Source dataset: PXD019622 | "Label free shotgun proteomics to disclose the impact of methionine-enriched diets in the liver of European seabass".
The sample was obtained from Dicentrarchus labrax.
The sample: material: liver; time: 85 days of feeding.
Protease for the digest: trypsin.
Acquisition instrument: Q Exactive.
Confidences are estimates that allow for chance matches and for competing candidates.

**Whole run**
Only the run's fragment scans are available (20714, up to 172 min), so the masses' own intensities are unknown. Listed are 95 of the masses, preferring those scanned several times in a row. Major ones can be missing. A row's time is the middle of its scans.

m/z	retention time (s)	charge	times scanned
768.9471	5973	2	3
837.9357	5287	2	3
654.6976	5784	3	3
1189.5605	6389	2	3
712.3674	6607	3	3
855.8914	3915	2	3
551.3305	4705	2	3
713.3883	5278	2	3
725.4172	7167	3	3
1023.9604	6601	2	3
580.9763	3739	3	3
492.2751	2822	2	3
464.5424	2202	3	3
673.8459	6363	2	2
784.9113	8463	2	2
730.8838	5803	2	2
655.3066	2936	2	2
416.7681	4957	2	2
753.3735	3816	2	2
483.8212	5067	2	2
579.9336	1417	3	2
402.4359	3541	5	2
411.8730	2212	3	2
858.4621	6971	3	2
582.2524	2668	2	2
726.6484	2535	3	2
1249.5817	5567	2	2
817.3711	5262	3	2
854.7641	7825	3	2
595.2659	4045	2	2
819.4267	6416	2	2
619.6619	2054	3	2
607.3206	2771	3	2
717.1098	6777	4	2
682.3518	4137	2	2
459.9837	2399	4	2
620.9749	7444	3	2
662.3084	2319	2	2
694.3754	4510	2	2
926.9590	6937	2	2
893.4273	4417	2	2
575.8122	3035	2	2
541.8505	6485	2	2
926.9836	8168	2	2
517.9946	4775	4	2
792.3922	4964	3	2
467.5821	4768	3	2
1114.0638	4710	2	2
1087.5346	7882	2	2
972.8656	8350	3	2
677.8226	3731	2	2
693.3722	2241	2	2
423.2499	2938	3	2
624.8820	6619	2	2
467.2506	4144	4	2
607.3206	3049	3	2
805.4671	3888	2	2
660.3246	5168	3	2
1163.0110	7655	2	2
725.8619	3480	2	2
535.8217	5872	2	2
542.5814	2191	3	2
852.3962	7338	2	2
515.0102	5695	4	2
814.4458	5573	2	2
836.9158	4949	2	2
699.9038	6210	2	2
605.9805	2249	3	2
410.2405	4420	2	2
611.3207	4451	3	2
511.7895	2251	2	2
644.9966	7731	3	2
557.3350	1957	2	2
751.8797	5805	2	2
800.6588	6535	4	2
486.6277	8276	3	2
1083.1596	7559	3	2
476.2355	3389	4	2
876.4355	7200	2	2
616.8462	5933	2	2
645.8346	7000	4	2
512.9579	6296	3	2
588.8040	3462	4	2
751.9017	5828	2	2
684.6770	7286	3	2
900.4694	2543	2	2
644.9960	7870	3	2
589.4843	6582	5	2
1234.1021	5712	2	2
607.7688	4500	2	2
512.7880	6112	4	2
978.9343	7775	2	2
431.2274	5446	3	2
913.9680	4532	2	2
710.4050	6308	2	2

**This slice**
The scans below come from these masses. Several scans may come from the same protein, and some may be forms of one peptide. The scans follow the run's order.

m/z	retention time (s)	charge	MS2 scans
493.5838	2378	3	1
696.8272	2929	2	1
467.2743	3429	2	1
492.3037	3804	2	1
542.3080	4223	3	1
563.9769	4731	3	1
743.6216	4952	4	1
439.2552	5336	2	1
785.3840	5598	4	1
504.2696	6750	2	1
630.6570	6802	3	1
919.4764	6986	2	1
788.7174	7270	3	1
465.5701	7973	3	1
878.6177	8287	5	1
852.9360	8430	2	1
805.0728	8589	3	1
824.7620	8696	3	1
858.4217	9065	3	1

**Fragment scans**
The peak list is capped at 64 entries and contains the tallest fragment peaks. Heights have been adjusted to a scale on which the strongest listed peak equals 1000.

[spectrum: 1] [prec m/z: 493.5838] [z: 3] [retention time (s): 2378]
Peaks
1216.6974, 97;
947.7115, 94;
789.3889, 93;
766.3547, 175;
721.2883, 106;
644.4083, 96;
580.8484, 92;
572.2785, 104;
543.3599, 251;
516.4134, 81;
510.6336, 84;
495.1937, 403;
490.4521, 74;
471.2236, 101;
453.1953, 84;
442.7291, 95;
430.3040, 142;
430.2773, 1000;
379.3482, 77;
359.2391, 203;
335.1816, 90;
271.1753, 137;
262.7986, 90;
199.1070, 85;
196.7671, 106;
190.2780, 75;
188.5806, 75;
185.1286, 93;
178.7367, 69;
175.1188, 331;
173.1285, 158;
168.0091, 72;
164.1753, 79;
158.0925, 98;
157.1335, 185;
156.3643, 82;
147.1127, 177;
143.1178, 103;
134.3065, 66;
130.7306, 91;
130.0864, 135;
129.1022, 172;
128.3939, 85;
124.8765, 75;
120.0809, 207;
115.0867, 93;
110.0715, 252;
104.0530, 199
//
Ions assigned: y1 = 175.12, y3 = 359.24, y4 = 430.28, y5 = 543.36, y6 = 644.41, b6 = 495.19, b8 = 721.29, y1-NH3 = 158.09, y2-NH3 = 271.18, int LA-CO = 157.13, int LA = 185.13, Imm-H = 110.07
Match: GGGHDAPENTLAAIR
ID confidence: firm, 99%

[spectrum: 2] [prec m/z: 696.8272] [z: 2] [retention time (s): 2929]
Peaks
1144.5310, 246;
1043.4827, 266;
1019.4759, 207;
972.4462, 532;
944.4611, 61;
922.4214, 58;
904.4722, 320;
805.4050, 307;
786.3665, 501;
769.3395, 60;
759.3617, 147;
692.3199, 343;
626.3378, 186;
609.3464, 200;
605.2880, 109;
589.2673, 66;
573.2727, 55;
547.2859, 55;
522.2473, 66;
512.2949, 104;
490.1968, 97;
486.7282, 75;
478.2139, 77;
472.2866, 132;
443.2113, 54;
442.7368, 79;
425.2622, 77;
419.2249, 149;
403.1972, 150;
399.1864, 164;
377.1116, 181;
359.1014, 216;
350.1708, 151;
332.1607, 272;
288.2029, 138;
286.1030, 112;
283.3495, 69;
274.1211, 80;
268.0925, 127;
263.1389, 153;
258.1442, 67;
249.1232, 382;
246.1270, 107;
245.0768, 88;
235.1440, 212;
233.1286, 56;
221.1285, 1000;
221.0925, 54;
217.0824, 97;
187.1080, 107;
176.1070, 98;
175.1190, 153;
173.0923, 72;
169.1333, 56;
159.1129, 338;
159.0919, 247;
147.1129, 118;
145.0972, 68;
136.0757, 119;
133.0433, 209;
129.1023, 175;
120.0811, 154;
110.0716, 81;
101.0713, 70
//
Ions assigned: y1 = 175.12, y2 = 288.20, y3 = 425.26, y4 = 512.29, y5 = 626.34, y6 = 786.37, y7 = 972.45, y7^2 = 486.73, y8 = 1043.48, y8^2 = 522.25, y9 = 1144.53, b2 = 249.12, b3 = 350.17, y6-NH3 = 769.34, y7-NH3^2 = 478.21, b3-H2O = 332.16, b4-H2O = 403.20, a2 = 221.13, int TA-CO = 145.10, int TA = 173.09, Imm-H = 110.07, Imm-F = 120.08, Imm-C(cam) = 133.04, Imm-W = 159.09
Match: TFTAWC[Carbamidomethyl]NSHLR
ID confidence: firm, 99%
Likely co-fragmented peptide: DTC[Carbamidomethyl]IVISGESGAGK [z=2] - y1 = 147.11, b2 = 217.08, b3 = 377.11, y5 = 419.22, b4 = 490.20, b5 = 589.27, y7 = 605.29, y8 = 692.32, y9 = 805.41, y10 = 904.47

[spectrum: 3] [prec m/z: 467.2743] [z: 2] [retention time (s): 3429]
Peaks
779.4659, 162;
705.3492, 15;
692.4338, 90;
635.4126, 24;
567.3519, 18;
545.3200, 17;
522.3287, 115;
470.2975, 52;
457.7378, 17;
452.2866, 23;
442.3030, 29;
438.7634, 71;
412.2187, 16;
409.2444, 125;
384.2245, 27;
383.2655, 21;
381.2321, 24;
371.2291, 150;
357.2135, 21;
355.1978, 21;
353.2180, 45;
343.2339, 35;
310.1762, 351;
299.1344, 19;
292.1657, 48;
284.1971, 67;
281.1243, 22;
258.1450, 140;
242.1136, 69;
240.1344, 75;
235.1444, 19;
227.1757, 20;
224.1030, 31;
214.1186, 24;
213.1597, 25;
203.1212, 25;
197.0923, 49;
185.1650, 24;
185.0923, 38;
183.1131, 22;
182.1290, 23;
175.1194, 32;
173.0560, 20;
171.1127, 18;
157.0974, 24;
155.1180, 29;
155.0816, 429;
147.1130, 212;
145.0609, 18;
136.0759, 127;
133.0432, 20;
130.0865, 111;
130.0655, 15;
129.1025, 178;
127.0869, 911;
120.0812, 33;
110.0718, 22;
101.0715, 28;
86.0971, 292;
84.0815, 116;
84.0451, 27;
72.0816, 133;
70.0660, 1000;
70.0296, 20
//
Ions assigned: y1 = 147.11, y2 = 310.18, y3 = 409.24, y4 = 522.33, y5 = 635.41, y6 = 692.43, y7 = 779.47, y8^2 = 438.76, b2 = 155.08, b3 = 242.11, b4 = 299.13, b5 = 412.22, y1-H2O = 129.10, y1-NH3 = 130.09, y2-H2O = 292.17, y7-H2O^2 = 381.23, b3-H2O = 224.10, b4-H2O = 281.12, a2 = 127.09, a3 = 214.12, a5 = 384.22, int SG = 145.06, int PS-CO = 157.10, int GL = 171.11, int PS = 185.09, int LV-CO = 185.17, int LV = 213.16, int LL = 227.18, int SGL-H2O = 240.13, int SGL = 258.15, int GLL = 284.20, int PSGL = 355.20, int SGLL = 371.23, int GLLV = 383.27, int PSGLLV = 567.35, Imm-P = 70.07, Imm-V = 72.08, Imm-K-NH3 = 84.08, Imm-L/I = 86.10, Imm-Y = 136.08
Match: GPSGLLVYK
ID confidence: firm, 99%

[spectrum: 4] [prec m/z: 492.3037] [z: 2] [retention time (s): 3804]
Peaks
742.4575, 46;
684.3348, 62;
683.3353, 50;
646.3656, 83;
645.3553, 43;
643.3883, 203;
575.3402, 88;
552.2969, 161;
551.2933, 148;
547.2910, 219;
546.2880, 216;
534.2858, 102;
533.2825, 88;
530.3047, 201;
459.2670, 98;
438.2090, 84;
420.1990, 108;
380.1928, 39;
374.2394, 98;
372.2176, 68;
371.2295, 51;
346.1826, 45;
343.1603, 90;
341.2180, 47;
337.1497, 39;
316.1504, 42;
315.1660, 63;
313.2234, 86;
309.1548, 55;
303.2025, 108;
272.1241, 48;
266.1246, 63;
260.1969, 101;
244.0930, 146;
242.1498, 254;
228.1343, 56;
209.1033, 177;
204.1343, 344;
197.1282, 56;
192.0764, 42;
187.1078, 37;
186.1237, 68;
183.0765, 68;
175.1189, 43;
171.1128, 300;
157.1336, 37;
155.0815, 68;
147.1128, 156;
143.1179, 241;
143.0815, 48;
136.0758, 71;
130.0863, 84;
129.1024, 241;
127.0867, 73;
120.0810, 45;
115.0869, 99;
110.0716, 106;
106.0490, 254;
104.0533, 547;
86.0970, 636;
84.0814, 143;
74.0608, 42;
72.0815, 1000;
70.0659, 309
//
Ions assigned: y1 = 175.12, y3 = 346.18, y4 = 459.27, y5 = 530.30, y6 = 643.39, y7 = 742.46, b2 = 171.11, b3 = 242.15, b4 = 341.22, a2 = 143.12, a4 = 313.22, int GAV = 228.13, Imm-V = 72.08, Imm-L/I = 86.10
Match: LGAVLALNGR
ID confidence: firm, 99%

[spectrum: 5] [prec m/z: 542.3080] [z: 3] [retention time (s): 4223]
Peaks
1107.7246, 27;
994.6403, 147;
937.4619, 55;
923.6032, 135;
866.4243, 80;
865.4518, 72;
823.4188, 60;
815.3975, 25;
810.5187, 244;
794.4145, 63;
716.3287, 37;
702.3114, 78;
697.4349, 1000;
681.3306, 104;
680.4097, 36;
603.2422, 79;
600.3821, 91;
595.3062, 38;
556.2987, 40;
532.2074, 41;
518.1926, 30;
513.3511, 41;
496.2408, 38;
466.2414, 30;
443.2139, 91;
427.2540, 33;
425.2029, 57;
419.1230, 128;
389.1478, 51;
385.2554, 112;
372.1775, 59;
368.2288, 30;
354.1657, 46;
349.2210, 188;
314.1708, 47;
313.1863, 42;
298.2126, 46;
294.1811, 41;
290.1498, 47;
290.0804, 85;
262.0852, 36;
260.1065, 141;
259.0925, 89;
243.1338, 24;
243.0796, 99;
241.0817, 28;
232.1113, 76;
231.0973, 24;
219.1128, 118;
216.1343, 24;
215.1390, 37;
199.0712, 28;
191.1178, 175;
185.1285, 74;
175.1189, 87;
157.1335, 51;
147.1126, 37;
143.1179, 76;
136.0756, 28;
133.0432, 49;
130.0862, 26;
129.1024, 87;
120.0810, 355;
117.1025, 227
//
Ions assigned: y1 = 175.12, y3 = 385.26, y4 = 513.35, y5 = 600.38, y6 = 697.43, y6^2 = 349.22, y7 = 810.52, y8 = 923.60, y9 = 994.64, y10 = 1107.72, b2 = 260.11, b3 = 389.15, b4 = 518.19, b6 = 702.31, b7 = 815.40, y3-NH3 = 368.23, y6-NH3 = 680.41, a2 = 232.11, int IA-CO = 157.13, int IA = 185.13, int EI-CO = 215.14, int SK = 216.13, int EE-CO = 231.10, int EE-H2O = 241.08, int EI = 243.13, int EE = 259.09, int C[Carbamidomethyl]E-CO = 262.09, int C[Carbamidomethyl]E = 290.08, int IAI = 298.21, int PSK = 313.19, int EIA = 314.17, int EEI-H2O = 354.17, int EEI = 372.18, int C[Carbamidomethyl]EE = 419.12, int EIAI = 427.25, int EEIA = 443.21, int C[Carbamidomethyl]EEI = 532.21, Imm-C(cam) = 133.04
Match: VC[Carbamidomethyl]EEIAIIPSKPLR
ID confidence: firm, 99%

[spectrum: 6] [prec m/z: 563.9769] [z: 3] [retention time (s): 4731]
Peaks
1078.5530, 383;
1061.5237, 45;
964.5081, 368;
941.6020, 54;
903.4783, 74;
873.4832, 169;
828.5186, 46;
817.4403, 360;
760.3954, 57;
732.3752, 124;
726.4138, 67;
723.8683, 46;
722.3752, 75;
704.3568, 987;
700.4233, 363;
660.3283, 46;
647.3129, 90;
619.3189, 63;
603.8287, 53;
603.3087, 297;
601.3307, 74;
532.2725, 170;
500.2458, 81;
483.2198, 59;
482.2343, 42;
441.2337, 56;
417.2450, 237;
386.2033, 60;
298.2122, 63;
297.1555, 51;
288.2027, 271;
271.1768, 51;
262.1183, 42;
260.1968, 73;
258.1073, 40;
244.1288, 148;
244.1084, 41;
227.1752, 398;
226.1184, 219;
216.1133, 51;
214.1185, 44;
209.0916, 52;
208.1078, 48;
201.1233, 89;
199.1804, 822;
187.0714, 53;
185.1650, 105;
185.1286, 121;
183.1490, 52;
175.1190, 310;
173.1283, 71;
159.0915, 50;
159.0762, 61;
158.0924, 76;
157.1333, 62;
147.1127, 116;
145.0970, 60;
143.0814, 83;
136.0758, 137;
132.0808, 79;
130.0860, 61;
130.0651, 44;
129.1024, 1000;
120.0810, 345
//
Ions assigned: y1 = 175.12, y2 = 288.20, y3 = 417.25, y4 = 532.27, y5 = 603.31, y6 = 704.36, y7 = 817.44, y8 = 964.51, y9 = 1078.55, y10^2 = 603.83, y13^2 = 732.38, b2 = 227.18, b3 = 298.21, b7 = 726.41, b8 = 873.48, y1-NH3 = 158.09, y2-NH3 = 271.18, y9-NH3 = 1061.52, y13-NH3^2 = 723.87, a2 = 199.18, int AA = 143.08, int LA-CO = 157.13, int AD-CO = 159.08, int LA = 185.13, int AD = 187.07, int DK = 244.13, int AAD = 258.11, int NF = 262.12, int AADK = 386.20, Imm-F = 120.08
Match: ILAADKNFITADELR
ID confidence: firm, 99%

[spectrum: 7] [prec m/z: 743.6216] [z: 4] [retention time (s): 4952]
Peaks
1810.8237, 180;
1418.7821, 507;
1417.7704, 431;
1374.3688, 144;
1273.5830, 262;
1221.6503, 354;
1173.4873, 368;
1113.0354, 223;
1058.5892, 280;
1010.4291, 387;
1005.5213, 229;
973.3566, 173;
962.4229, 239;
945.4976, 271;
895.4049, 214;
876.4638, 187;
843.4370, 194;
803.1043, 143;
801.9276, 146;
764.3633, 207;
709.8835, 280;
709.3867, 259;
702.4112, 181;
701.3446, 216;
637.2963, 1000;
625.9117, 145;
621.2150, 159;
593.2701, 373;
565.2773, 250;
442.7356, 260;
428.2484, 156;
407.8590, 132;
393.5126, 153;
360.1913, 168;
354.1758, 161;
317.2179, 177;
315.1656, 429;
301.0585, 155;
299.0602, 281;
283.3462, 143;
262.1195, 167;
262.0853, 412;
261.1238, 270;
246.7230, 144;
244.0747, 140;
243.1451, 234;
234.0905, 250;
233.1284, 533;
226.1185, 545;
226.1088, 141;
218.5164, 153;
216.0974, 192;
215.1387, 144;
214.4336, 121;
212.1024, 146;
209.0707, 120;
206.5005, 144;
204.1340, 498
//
Ions assigned: y2 = 204.13, y3 = 317.22, y6 = 702.41, y8 = 945.50, y9 = 1058.59, y10 = 1221.65, y12 = 1417.77, y12^2 = 709.39, y14^2 = 801.93, y17^2 = 1005.52, b2 = 262.09, b5 = 621.22, b8 = 962.42, y4-NH3 = 428.25, b2-H2O = 244.07, a2 = 234.09, int VPY = 360.19, int PYFNA = 593.27, y12^2 iso1 = 709.88, y12 iso1 = 1418.78
Match: C[Carbamidomethyl]TTEENKVPYFNAPVYLENKEQIGK
ID confidence: good, 90%
Likely co-fragmented peptide: SNLYDMEASMAAGK [z=2] - b3 = 315.17, y8 = 764.36, y9 = 895.40, y10 = 1010.43, y11 = 1173.49

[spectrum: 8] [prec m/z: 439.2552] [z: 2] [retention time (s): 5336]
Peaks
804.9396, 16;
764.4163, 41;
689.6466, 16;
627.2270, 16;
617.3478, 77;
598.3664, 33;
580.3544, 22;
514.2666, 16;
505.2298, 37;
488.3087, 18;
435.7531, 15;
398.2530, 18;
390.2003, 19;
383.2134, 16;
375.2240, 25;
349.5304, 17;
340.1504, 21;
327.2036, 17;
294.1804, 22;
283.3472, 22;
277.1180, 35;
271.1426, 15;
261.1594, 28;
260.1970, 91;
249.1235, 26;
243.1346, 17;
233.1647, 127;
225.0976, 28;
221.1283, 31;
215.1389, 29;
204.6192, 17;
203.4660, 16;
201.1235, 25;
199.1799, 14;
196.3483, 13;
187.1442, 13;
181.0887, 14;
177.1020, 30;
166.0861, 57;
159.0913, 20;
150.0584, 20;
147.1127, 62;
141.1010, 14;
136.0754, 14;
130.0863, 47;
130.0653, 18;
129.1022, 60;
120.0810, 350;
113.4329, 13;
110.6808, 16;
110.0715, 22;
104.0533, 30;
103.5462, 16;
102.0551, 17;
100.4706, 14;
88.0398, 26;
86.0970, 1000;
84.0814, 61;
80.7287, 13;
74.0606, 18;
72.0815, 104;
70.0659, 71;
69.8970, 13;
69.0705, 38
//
Ions assigned: y1 = 147.11, y2 = 260.20, y4 = 488.31, y5 = 617.35, y6 = 764.42, b2 = 261.16, b3 = 390.20, y1-H2O = 129.10, y1-NH3 = 130.09, a2 = 233.16, int EL-CO = 215.14, int EL = 243.13, int FE-CO = 249.12, int FE = 277.12, int FEVE = 505.23, Imm-V = 72.08, Imm-K-NH3 = 84.08, Imm-L/I = 86.10, Imm-E = 102.06, Imm-F = 120.08
Match: LFEVELK
ID confidence: tentative, 40%
Other possibilities: IFELDIK, speculative, 20%

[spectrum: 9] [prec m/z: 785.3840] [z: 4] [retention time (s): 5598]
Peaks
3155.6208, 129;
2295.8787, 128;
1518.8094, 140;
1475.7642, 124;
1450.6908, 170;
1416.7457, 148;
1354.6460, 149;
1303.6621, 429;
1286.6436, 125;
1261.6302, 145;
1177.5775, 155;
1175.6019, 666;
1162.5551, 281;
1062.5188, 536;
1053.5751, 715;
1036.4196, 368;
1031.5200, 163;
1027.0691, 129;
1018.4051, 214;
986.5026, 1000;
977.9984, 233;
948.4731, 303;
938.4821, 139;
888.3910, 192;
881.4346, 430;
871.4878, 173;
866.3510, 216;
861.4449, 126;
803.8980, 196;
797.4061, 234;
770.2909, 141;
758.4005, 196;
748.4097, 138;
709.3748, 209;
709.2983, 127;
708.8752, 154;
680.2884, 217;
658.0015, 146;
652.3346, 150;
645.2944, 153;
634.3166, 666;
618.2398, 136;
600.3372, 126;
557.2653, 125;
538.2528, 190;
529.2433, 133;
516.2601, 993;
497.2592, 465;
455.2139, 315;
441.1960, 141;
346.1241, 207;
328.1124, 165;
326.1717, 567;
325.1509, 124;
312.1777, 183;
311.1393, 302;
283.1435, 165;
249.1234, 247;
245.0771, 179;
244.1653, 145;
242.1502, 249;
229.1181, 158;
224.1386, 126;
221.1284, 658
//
Ions assigned: y2 = 312.18, y4 = 497.26, y5 = 634.32, y7 = 861.44, y8 = 948.47, y9 = 1062.52, y10 = 1175.60, y11 = 1303.66, y11^2 = 652.33, y12 = 1416.75, y12^2 = 708.88, y15^2 = 881.43, y17^2 = 986.50, y17^3 = 658.00, b2 = 249.12, b6 = 680.29, b8 = 866.35, y11-NH3 = 1286.64, y17-NH3^2 = 978.00, b10-H2O = 1036.42, a2 = 221.13, int ID = 229.12, int LQ = 242.15, int DE = 245.08, int PID = 326.17, int DET-H2O = 328.11, int DET = 346.12, int PIDE = 455.21, y12^2 iso1 = 709.37
Match: TFTTNDADTSIPIDETLQLNSNLHNAHR
ID confidence: firm, 99%

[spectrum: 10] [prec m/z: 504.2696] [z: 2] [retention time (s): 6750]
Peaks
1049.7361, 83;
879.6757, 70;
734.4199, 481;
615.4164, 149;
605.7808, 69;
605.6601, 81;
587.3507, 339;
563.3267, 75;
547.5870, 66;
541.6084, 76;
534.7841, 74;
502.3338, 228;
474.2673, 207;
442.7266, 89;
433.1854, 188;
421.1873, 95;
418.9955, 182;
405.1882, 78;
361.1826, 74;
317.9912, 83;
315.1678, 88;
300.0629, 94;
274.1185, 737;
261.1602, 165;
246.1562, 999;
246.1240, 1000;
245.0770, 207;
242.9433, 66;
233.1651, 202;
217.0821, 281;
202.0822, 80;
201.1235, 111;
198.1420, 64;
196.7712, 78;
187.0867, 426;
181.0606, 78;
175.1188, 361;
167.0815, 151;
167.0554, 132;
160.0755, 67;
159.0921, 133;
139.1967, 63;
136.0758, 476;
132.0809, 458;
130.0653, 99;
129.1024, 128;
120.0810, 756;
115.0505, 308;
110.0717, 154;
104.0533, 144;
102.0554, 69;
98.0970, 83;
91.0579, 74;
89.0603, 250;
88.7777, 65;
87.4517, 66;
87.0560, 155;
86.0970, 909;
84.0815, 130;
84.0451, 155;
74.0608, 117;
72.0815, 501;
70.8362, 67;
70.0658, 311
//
Ions assigned: y1 = 175.12, y2 = 246.16, y3 = 361.18, y4 = 474.27, y5 = 587.35, y6 = 734.42, b2 = 274.12, b3 = 421.19, a2 = 246.12, int FL-CO = 233.17, int FL = 261.16, Imm-L/I = 86.10, Imm-F = 120.08, Imm-W = 159.09
Match: SWFLIDAR
ID confidence: firm, 99%

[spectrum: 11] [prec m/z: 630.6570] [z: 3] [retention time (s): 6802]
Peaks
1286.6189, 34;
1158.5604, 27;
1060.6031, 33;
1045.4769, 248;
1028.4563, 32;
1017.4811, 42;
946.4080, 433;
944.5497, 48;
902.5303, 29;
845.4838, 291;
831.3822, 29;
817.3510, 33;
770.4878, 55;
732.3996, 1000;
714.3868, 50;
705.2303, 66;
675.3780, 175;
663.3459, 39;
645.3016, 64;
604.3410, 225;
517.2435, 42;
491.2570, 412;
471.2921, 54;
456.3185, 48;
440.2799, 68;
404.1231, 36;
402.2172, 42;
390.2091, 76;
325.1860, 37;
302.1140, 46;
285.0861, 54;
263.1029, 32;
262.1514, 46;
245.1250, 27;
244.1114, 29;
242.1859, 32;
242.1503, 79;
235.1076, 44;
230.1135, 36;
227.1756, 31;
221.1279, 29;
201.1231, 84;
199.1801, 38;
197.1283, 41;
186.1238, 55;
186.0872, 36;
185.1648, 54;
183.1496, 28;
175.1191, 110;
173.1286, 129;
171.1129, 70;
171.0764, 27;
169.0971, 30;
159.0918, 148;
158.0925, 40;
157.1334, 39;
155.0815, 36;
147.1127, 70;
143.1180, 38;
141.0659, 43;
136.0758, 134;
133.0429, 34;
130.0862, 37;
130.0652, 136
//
Ions assigned: y1 = 175.12, y2 = 262.15, y3 = 390.21, y4 = 491.26, y5 = 604.34, y6 = 675.38, y7 = 732.40, y8 = 845.48, y9 = 944.55, b2 = 242.19, b3 = 402.22, b4 = 517.24, b5 = 645.30, b6 = 831.38, b7 = 946.41, b8 = 1045.48, b9 = 1158.56, b11 = 1286.62, y1-NH3 = 158.09, y2-NH3 = 245.13, y7-H2O = 714.39, b8-NH3 = 1028.46, a8 = 1017.48, int LG-CO = 143.12, int LG = 171.11, int TQ = 230.11, int LGA = 242.15, int WD = 302.11, int C[Carbamidomethyl]DQ = 404.12, Imm-C(cam) = 133.04, Imm-W = 159.09
Match: KIC[Carbamidomethyl]DQWDVLGALTQSR
ID confidence: firm, 99%

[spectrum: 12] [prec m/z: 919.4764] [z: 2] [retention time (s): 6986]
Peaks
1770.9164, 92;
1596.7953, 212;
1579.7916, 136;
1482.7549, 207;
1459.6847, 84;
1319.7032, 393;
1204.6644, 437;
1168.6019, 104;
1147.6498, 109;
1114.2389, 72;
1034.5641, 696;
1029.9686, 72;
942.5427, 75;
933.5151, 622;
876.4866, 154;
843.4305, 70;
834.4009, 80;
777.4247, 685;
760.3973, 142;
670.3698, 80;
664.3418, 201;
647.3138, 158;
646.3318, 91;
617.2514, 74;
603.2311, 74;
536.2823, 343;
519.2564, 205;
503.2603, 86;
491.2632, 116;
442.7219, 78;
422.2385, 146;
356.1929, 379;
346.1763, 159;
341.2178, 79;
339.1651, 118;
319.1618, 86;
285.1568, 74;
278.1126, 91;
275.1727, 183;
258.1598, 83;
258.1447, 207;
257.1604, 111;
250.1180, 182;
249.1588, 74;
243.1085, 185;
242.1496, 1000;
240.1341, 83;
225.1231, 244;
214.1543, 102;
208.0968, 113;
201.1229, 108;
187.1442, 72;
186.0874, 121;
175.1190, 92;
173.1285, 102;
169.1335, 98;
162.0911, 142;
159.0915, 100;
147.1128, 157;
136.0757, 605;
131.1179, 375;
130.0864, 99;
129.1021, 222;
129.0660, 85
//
Ions assigned: y1 = 147.11, y2 = 275.17, y3 = 422.24, y4 = 536.28, y5 = 664.34, y6 = 777.42, y7 = 876.49, y8 = 933.52, y9 = 1034.56, y10 = 1147.65, y11 = 1204.66, y12 = 1319.70, y13 = 1482.75, y14 = 1596.80, b2 = 242.15, b3 = 356.19, b4 = 519.26, y1-H2O = 129.10, y1-NH3 = 130.09, y2-H2O = 257.16, y2-NH3 = 258.14, y5-NH3 = 647.31, y6-NH3 = 760.40, b2-NH3 = 225.12, b3-NH3 = 339.17, b5-NH3 = 617.25, a2 = 214.15, a4 = 491.26, int QN = 243.11, int NY-CO = 250.12, int NY = 278.11, int VLQ = 341.22, int LQNF = 503.26, Imm-Y = 136.08
Match: IQNYDGLTGVLQNFQK
ID confidence: firm, 99%

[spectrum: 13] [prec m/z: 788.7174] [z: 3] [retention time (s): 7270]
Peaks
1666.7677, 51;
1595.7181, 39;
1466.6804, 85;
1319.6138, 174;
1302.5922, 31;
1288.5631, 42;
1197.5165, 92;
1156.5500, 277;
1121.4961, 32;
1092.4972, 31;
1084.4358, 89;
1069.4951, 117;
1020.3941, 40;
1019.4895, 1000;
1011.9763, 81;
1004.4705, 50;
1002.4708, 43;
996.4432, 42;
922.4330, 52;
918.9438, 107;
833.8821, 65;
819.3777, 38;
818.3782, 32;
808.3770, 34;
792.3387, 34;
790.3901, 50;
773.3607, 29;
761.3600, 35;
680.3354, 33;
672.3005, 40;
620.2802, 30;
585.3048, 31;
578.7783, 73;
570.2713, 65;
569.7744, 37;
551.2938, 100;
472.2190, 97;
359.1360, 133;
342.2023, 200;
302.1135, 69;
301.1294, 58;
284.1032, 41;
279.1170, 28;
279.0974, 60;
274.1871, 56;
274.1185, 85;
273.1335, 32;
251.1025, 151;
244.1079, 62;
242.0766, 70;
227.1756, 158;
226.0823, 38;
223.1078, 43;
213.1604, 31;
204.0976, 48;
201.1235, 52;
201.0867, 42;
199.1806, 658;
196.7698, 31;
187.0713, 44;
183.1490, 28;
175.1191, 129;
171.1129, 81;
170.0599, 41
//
Ions assigned: y1 = 175.12, y2 = 274.19, y4 = 551.29, y5 = 680.34, y7 = 922.43, y8 = 1019.49, y9 = 1156.55, y9^2 = 578.78, y10 = 1319.61, y11 = 1466.68, y12 = 1595.72, y13 = 1666.77, y13^2 = 833.88, y15^2 = 918.94, y16^2 = 1011.98, y17^2 = 1069.50, b2 = 227.18, b3 = 342.20, b5 = 585.30, y6-H2O = 790.39, y8-NH3 = 1002.47, y9-H2O^2 = 569.77, y10-NH3 = 1302.59, a2 = 199.18, int GL = 171.11, int AE = 201.09, int WG = 244.11, int YH-CO = 273.13, int DW-CO = 274.12, int YH = 301.13, int DW = 302.11, int DWG = 359.14, int IDWG = 472.22
Match: LIDWGLAEFYHPNQEYNVR
ID confidence: firm, 99%

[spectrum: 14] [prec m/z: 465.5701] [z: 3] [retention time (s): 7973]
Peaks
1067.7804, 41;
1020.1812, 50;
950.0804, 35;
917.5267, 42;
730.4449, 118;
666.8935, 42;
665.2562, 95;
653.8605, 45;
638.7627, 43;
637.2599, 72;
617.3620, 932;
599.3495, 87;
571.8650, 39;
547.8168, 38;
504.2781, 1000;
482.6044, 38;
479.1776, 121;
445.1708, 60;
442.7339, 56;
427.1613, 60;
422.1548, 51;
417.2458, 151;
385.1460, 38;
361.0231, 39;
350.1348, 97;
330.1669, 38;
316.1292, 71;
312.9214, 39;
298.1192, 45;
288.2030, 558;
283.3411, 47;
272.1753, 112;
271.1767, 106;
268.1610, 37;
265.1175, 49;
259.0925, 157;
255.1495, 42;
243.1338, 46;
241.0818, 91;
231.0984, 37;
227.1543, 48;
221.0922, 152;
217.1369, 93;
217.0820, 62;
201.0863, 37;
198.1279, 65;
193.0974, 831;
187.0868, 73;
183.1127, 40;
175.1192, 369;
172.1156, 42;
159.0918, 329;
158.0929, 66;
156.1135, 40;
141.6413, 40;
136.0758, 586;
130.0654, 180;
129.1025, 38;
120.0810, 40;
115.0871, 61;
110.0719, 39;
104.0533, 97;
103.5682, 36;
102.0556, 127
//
Ions assigned: y1 = 175.12, y2 = 288.20, y3 = 417.25, y4 = 504.28, y5 = 617.36, y6 = 730.44, b2 = 221.09, b3 = 350.13, b4 = 479.18, b5 = 665.26, y1-NH3 = 158.09, y2-NH3 = 271.18, y5-H2O = 599.35, a2 = 193.10, a5 = 637.26, int SE = 217.08, int EE-CO = 231.10, int EE-H2O = 241.08, int EI = 243.13, int EE = 259.09, int EW-H2O = 298.12, int EW = 316.13, int LSE = 330.17, int YEE = 422.15, int EEW-H2O = 427.16, int EEW = 445.17, Imm-E = 102.06, Imm-Y = 136.08, Imm-W = 159.09
Match: GYEEWILSEIR
ID confidence: firm, 99%

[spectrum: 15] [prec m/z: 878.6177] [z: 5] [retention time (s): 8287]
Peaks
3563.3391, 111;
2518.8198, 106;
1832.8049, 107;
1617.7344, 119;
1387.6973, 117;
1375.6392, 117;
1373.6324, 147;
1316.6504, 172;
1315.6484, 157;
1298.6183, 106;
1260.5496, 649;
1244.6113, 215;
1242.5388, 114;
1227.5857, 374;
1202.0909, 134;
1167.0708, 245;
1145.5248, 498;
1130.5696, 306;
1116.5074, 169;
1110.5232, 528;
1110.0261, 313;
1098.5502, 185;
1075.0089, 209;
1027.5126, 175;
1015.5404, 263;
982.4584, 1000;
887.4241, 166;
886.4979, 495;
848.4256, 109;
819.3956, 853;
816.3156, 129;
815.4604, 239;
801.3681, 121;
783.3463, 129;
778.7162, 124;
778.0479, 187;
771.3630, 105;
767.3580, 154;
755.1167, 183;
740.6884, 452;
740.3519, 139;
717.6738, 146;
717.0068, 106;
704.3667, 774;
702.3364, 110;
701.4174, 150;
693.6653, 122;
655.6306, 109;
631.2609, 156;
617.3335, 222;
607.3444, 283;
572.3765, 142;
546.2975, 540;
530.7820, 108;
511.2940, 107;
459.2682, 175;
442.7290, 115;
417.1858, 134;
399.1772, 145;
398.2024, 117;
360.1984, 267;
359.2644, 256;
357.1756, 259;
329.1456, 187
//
Ions assigned: y3 = 360.20, y4 = 459.27, y5 = 546.30, y6 = 617.33, y7 = 704.37, y8 = 819.40, y9 = 982.46, y10 = 1145.52, y11 = 1260.55, y12 = 1373.63, b7 = 816.32, b20^2 = 1110.03, b20^3 = 740.35, b21^3 = 778.05, b22^2 = 1202.09, b24^3 = 887.42, y11-H2O = 1242.54, int AQE = 329.15, int VEQ = 357.18, b20^2 iso1 = 1110.52
Match: HEAFESDLAAHQDRVEQIAAIAQELNELDYYDSASVNAR
ID confidence: good, 90%

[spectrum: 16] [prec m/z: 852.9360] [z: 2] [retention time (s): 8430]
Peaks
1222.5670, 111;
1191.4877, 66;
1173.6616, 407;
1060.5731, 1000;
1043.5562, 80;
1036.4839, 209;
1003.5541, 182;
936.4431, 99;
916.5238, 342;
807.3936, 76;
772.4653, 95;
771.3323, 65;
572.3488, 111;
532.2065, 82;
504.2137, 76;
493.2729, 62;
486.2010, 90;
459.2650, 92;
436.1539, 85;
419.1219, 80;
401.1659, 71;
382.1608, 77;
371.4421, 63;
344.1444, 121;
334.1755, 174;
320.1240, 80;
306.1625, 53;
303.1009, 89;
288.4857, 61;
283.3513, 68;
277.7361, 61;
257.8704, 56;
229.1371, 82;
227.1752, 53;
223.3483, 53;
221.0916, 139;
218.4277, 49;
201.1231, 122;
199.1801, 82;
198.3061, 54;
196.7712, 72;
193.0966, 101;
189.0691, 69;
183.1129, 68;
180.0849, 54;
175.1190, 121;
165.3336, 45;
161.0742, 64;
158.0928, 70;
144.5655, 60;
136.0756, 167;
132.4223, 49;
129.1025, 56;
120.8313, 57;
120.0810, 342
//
Ions assigned: y1 = 175.12, y4 = 459.27, y5 = 572.35, y7 = 772.47, y9 = 916.52, y10 = 1003.55, y11 = 1060.57, y12 = 1173.66, b2 = 189.07, b4 = 419.12, b5 = 532.21, y1-NH3 = 158.09, y10-H2O^2 = 493.27, y11-NH3 = 1043.56, b8-H2O = 771.33, a2 = 161.07, a5 = 504.21, int SI-H2O = 183.11, int LL-CO = 199.18, int SI = 201.12, int LL = 227.18, int DDL = 344.14
Match: GMDDLLGSGSSILNGLR
ID confidence: firm, 99%

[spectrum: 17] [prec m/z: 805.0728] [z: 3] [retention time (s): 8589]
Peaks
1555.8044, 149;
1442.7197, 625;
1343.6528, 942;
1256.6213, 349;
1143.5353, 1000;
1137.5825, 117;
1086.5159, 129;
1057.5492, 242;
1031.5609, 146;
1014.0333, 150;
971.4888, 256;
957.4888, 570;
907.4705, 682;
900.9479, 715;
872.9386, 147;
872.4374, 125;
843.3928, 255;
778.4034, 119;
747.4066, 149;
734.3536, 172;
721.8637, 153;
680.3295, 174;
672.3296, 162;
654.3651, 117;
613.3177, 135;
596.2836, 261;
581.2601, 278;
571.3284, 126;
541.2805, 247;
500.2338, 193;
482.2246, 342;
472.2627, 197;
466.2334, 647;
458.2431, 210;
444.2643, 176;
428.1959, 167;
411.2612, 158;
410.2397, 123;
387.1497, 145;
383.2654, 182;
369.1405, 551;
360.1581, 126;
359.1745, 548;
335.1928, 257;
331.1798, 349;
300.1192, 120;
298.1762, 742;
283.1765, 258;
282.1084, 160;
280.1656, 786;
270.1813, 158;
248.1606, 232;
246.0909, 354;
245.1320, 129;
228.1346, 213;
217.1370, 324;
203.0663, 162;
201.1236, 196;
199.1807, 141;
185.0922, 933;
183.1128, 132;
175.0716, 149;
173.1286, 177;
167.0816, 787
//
Ions assigned: y5 = 596.28, y8 = 907.47, b2 = 245.13, b3 = 360.16, b7 = 734.35, a2 = 217.14
Match: MLDFGGLSN[Deamidated]LQVTQPTIGMNFK at M+1
ID confidence: speculative, 30%
Other possibilities: MLDFGGLSNLQ[Deamidated]VTQPTIGMNFK at M+1, speculative, 15%; MLDFGGLSNLQVTQ[Deamidated]PTIGMNFK at M+1, speculative, 10%; MLDFGGLSNLQVTQPTIGMNFK at M+2, speculative, 5%

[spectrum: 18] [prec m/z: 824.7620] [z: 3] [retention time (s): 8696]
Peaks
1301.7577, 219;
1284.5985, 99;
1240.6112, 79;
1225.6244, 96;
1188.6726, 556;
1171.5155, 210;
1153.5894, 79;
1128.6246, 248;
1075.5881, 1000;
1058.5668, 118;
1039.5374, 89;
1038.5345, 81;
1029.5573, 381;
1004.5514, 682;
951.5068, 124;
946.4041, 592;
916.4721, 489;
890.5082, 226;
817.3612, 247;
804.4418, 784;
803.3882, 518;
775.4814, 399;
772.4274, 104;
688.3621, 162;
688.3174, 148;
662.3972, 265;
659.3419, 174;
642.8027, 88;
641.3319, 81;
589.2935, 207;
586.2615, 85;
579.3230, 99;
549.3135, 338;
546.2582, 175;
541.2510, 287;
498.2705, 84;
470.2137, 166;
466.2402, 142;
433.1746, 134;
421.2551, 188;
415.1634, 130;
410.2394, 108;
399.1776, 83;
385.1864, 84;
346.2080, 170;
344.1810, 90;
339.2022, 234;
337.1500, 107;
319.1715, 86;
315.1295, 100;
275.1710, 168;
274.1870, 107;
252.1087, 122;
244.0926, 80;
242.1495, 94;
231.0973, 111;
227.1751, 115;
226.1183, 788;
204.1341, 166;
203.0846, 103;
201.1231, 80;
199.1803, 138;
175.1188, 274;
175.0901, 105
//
Ions assigned: y1 = 175.12, y2 = 274.19, y3 = 421.26, y4 = 549.31, y5 = 662.40, y6 = 775.48, y7 = 890.51, y8 = 1004.55, y9 = 1075.59, y10 = 1188.67, y11 = 1301.76, b3 = 252.11, b4 = 399.18, b5 = 470.21, b6 = 541.25, b7 = 688.32, b8 = 817.36, b9 = 946.40, b11 = 1171.52, b11^2 = 586.26, b12 = 1284.60, b12^2 = 642.80, y9-NH3 = 1058.57, int LL-CO = 199.18, int PQ = 226.12, int LL = 227.18, int QL = 242.15, int PQL = 339.20
Match: GGHFAAFEEPQLLANDLIQFVR
ID confidence: firm, 99%

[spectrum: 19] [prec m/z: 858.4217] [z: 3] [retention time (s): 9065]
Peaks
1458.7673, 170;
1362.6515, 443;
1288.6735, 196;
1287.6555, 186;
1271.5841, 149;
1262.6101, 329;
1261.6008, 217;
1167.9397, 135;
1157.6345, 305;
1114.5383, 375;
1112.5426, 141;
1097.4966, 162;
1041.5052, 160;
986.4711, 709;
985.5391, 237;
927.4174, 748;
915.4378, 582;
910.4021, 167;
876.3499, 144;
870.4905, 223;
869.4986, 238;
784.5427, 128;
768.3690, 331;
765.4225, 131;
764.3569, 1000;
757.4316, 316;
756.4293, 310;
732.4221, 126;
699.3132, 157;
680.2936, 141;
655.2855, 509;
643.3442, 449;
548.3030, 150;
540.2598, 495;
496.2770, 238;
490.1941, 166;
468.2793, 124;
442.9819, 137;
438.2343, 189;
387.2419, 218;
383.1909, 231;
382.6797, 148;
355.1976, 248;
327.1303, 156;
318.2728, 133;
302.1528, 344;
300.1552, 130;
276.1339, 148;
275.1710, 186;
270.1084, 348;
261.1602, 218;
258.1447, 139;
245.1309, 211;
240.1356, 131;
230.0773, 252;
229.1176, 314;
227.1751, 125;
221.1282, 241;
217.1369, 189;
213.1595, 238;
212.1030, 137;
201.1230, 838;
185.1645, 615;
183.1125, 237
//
Ions assigned: y4 = 540.26, y5 = 655.29, y6 = 768.37, y7 = 915.44, y8 = 986.47, y9 = 1114.54, y10 = 1261.60, y11 = 1362.65, b2 = 245.13, b3 = 302.15, b11 = 1041.51, b12 = 1112.54, y9-NH3 = 1097.50, a2 = 217.14, int DPN = 327.13, y10 iso1 = 1262.61
Match: IMGIVDPNGSGAVTFQAFIDFMSR
ID confidence: firm, 99%

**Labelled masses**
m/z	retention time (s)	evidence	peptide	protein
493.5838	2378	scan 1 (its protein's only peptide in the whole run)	GGGHDAPENTLAAIR	gde1 (rests on one peptide)
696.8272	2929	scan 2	TFTAWC[Carbamidomethyl]NSHLR	actn4
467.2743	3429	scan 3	GPSGLLVYK	NADH-cytochrome b5 reductase (A0A8C4I1R2)
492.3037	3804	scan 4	LGAVLALNGR	Ketoreductase domain-containing protein (A0A8C4EWN6)
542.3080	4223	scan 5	VC[Carbamidomethyl]EEIAIIPSKPLR	Small ribosomal subunit protein eS17 (A0A8C4I140)
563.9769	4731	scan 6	ILAADKNFITADELR	actn4
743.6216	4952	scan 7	C[Carbamidomethyl]TTEENKVPYFNAPVYLENKEQIGK	gar1
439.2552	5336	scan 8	LFEVELK (only a guess)	-
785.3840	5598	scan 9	TFTTNDADTSIPIDETLQLNSNLHNAHR	gosr2
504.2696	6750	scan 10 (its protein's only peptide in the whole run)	SWFLIDAR	mrpl13 (rests on one peptide)
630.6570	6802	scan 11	KIC[Carbamidomethyl]DQWDVLGALTQSR	actn4
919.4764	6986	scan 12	IQNYDGLTGVLQNFQK	VWFA domain-containing protein (A0A8P4KMT6)
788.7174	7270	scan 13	LIDWGLAEFYHPNQEYNVR	non-specific serine/threonine protein kinase (A0A8P4GED5)
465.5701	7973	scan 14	GYEEWILSEIR	actn4
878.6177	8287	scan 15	HEAFESDLAAHQDRVEQIAAIAQELNELDYYDSASVNAR	actn4
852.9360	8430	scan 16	GMDDLLGSGSSILNGLR	gosr2
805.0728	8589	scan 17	MLDFGGLSN[Deamidated]LQVTQPTIGMNFK at M+1 (only a guess)	Small ribosomal subunit protein eS17 (A0A8C4I140), if the peptide is right
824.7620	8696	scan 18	GGHFAAFEEPQLLANDLIQFVR	ephx5
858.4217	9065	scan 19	IMGIVDPNGSGAVTFQAFIDFMSR	actn4

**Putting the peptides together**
- Scans 2, 6, 11, 14, 15 and 19: 6 peptides of Actinin alpha 4 (actn4, A0A8C4H9R5). These scans cover residues 43-53, 384-394, 444-482, 485-500, 802-825 and 842-856 of its 899 residues.
- Scans 9 and 16: 2 peptides of Golgi SNAP receptor complex member 2 (gosr2, A0A8P4GM55). These scans cover residues 108-152 of its 212 residues.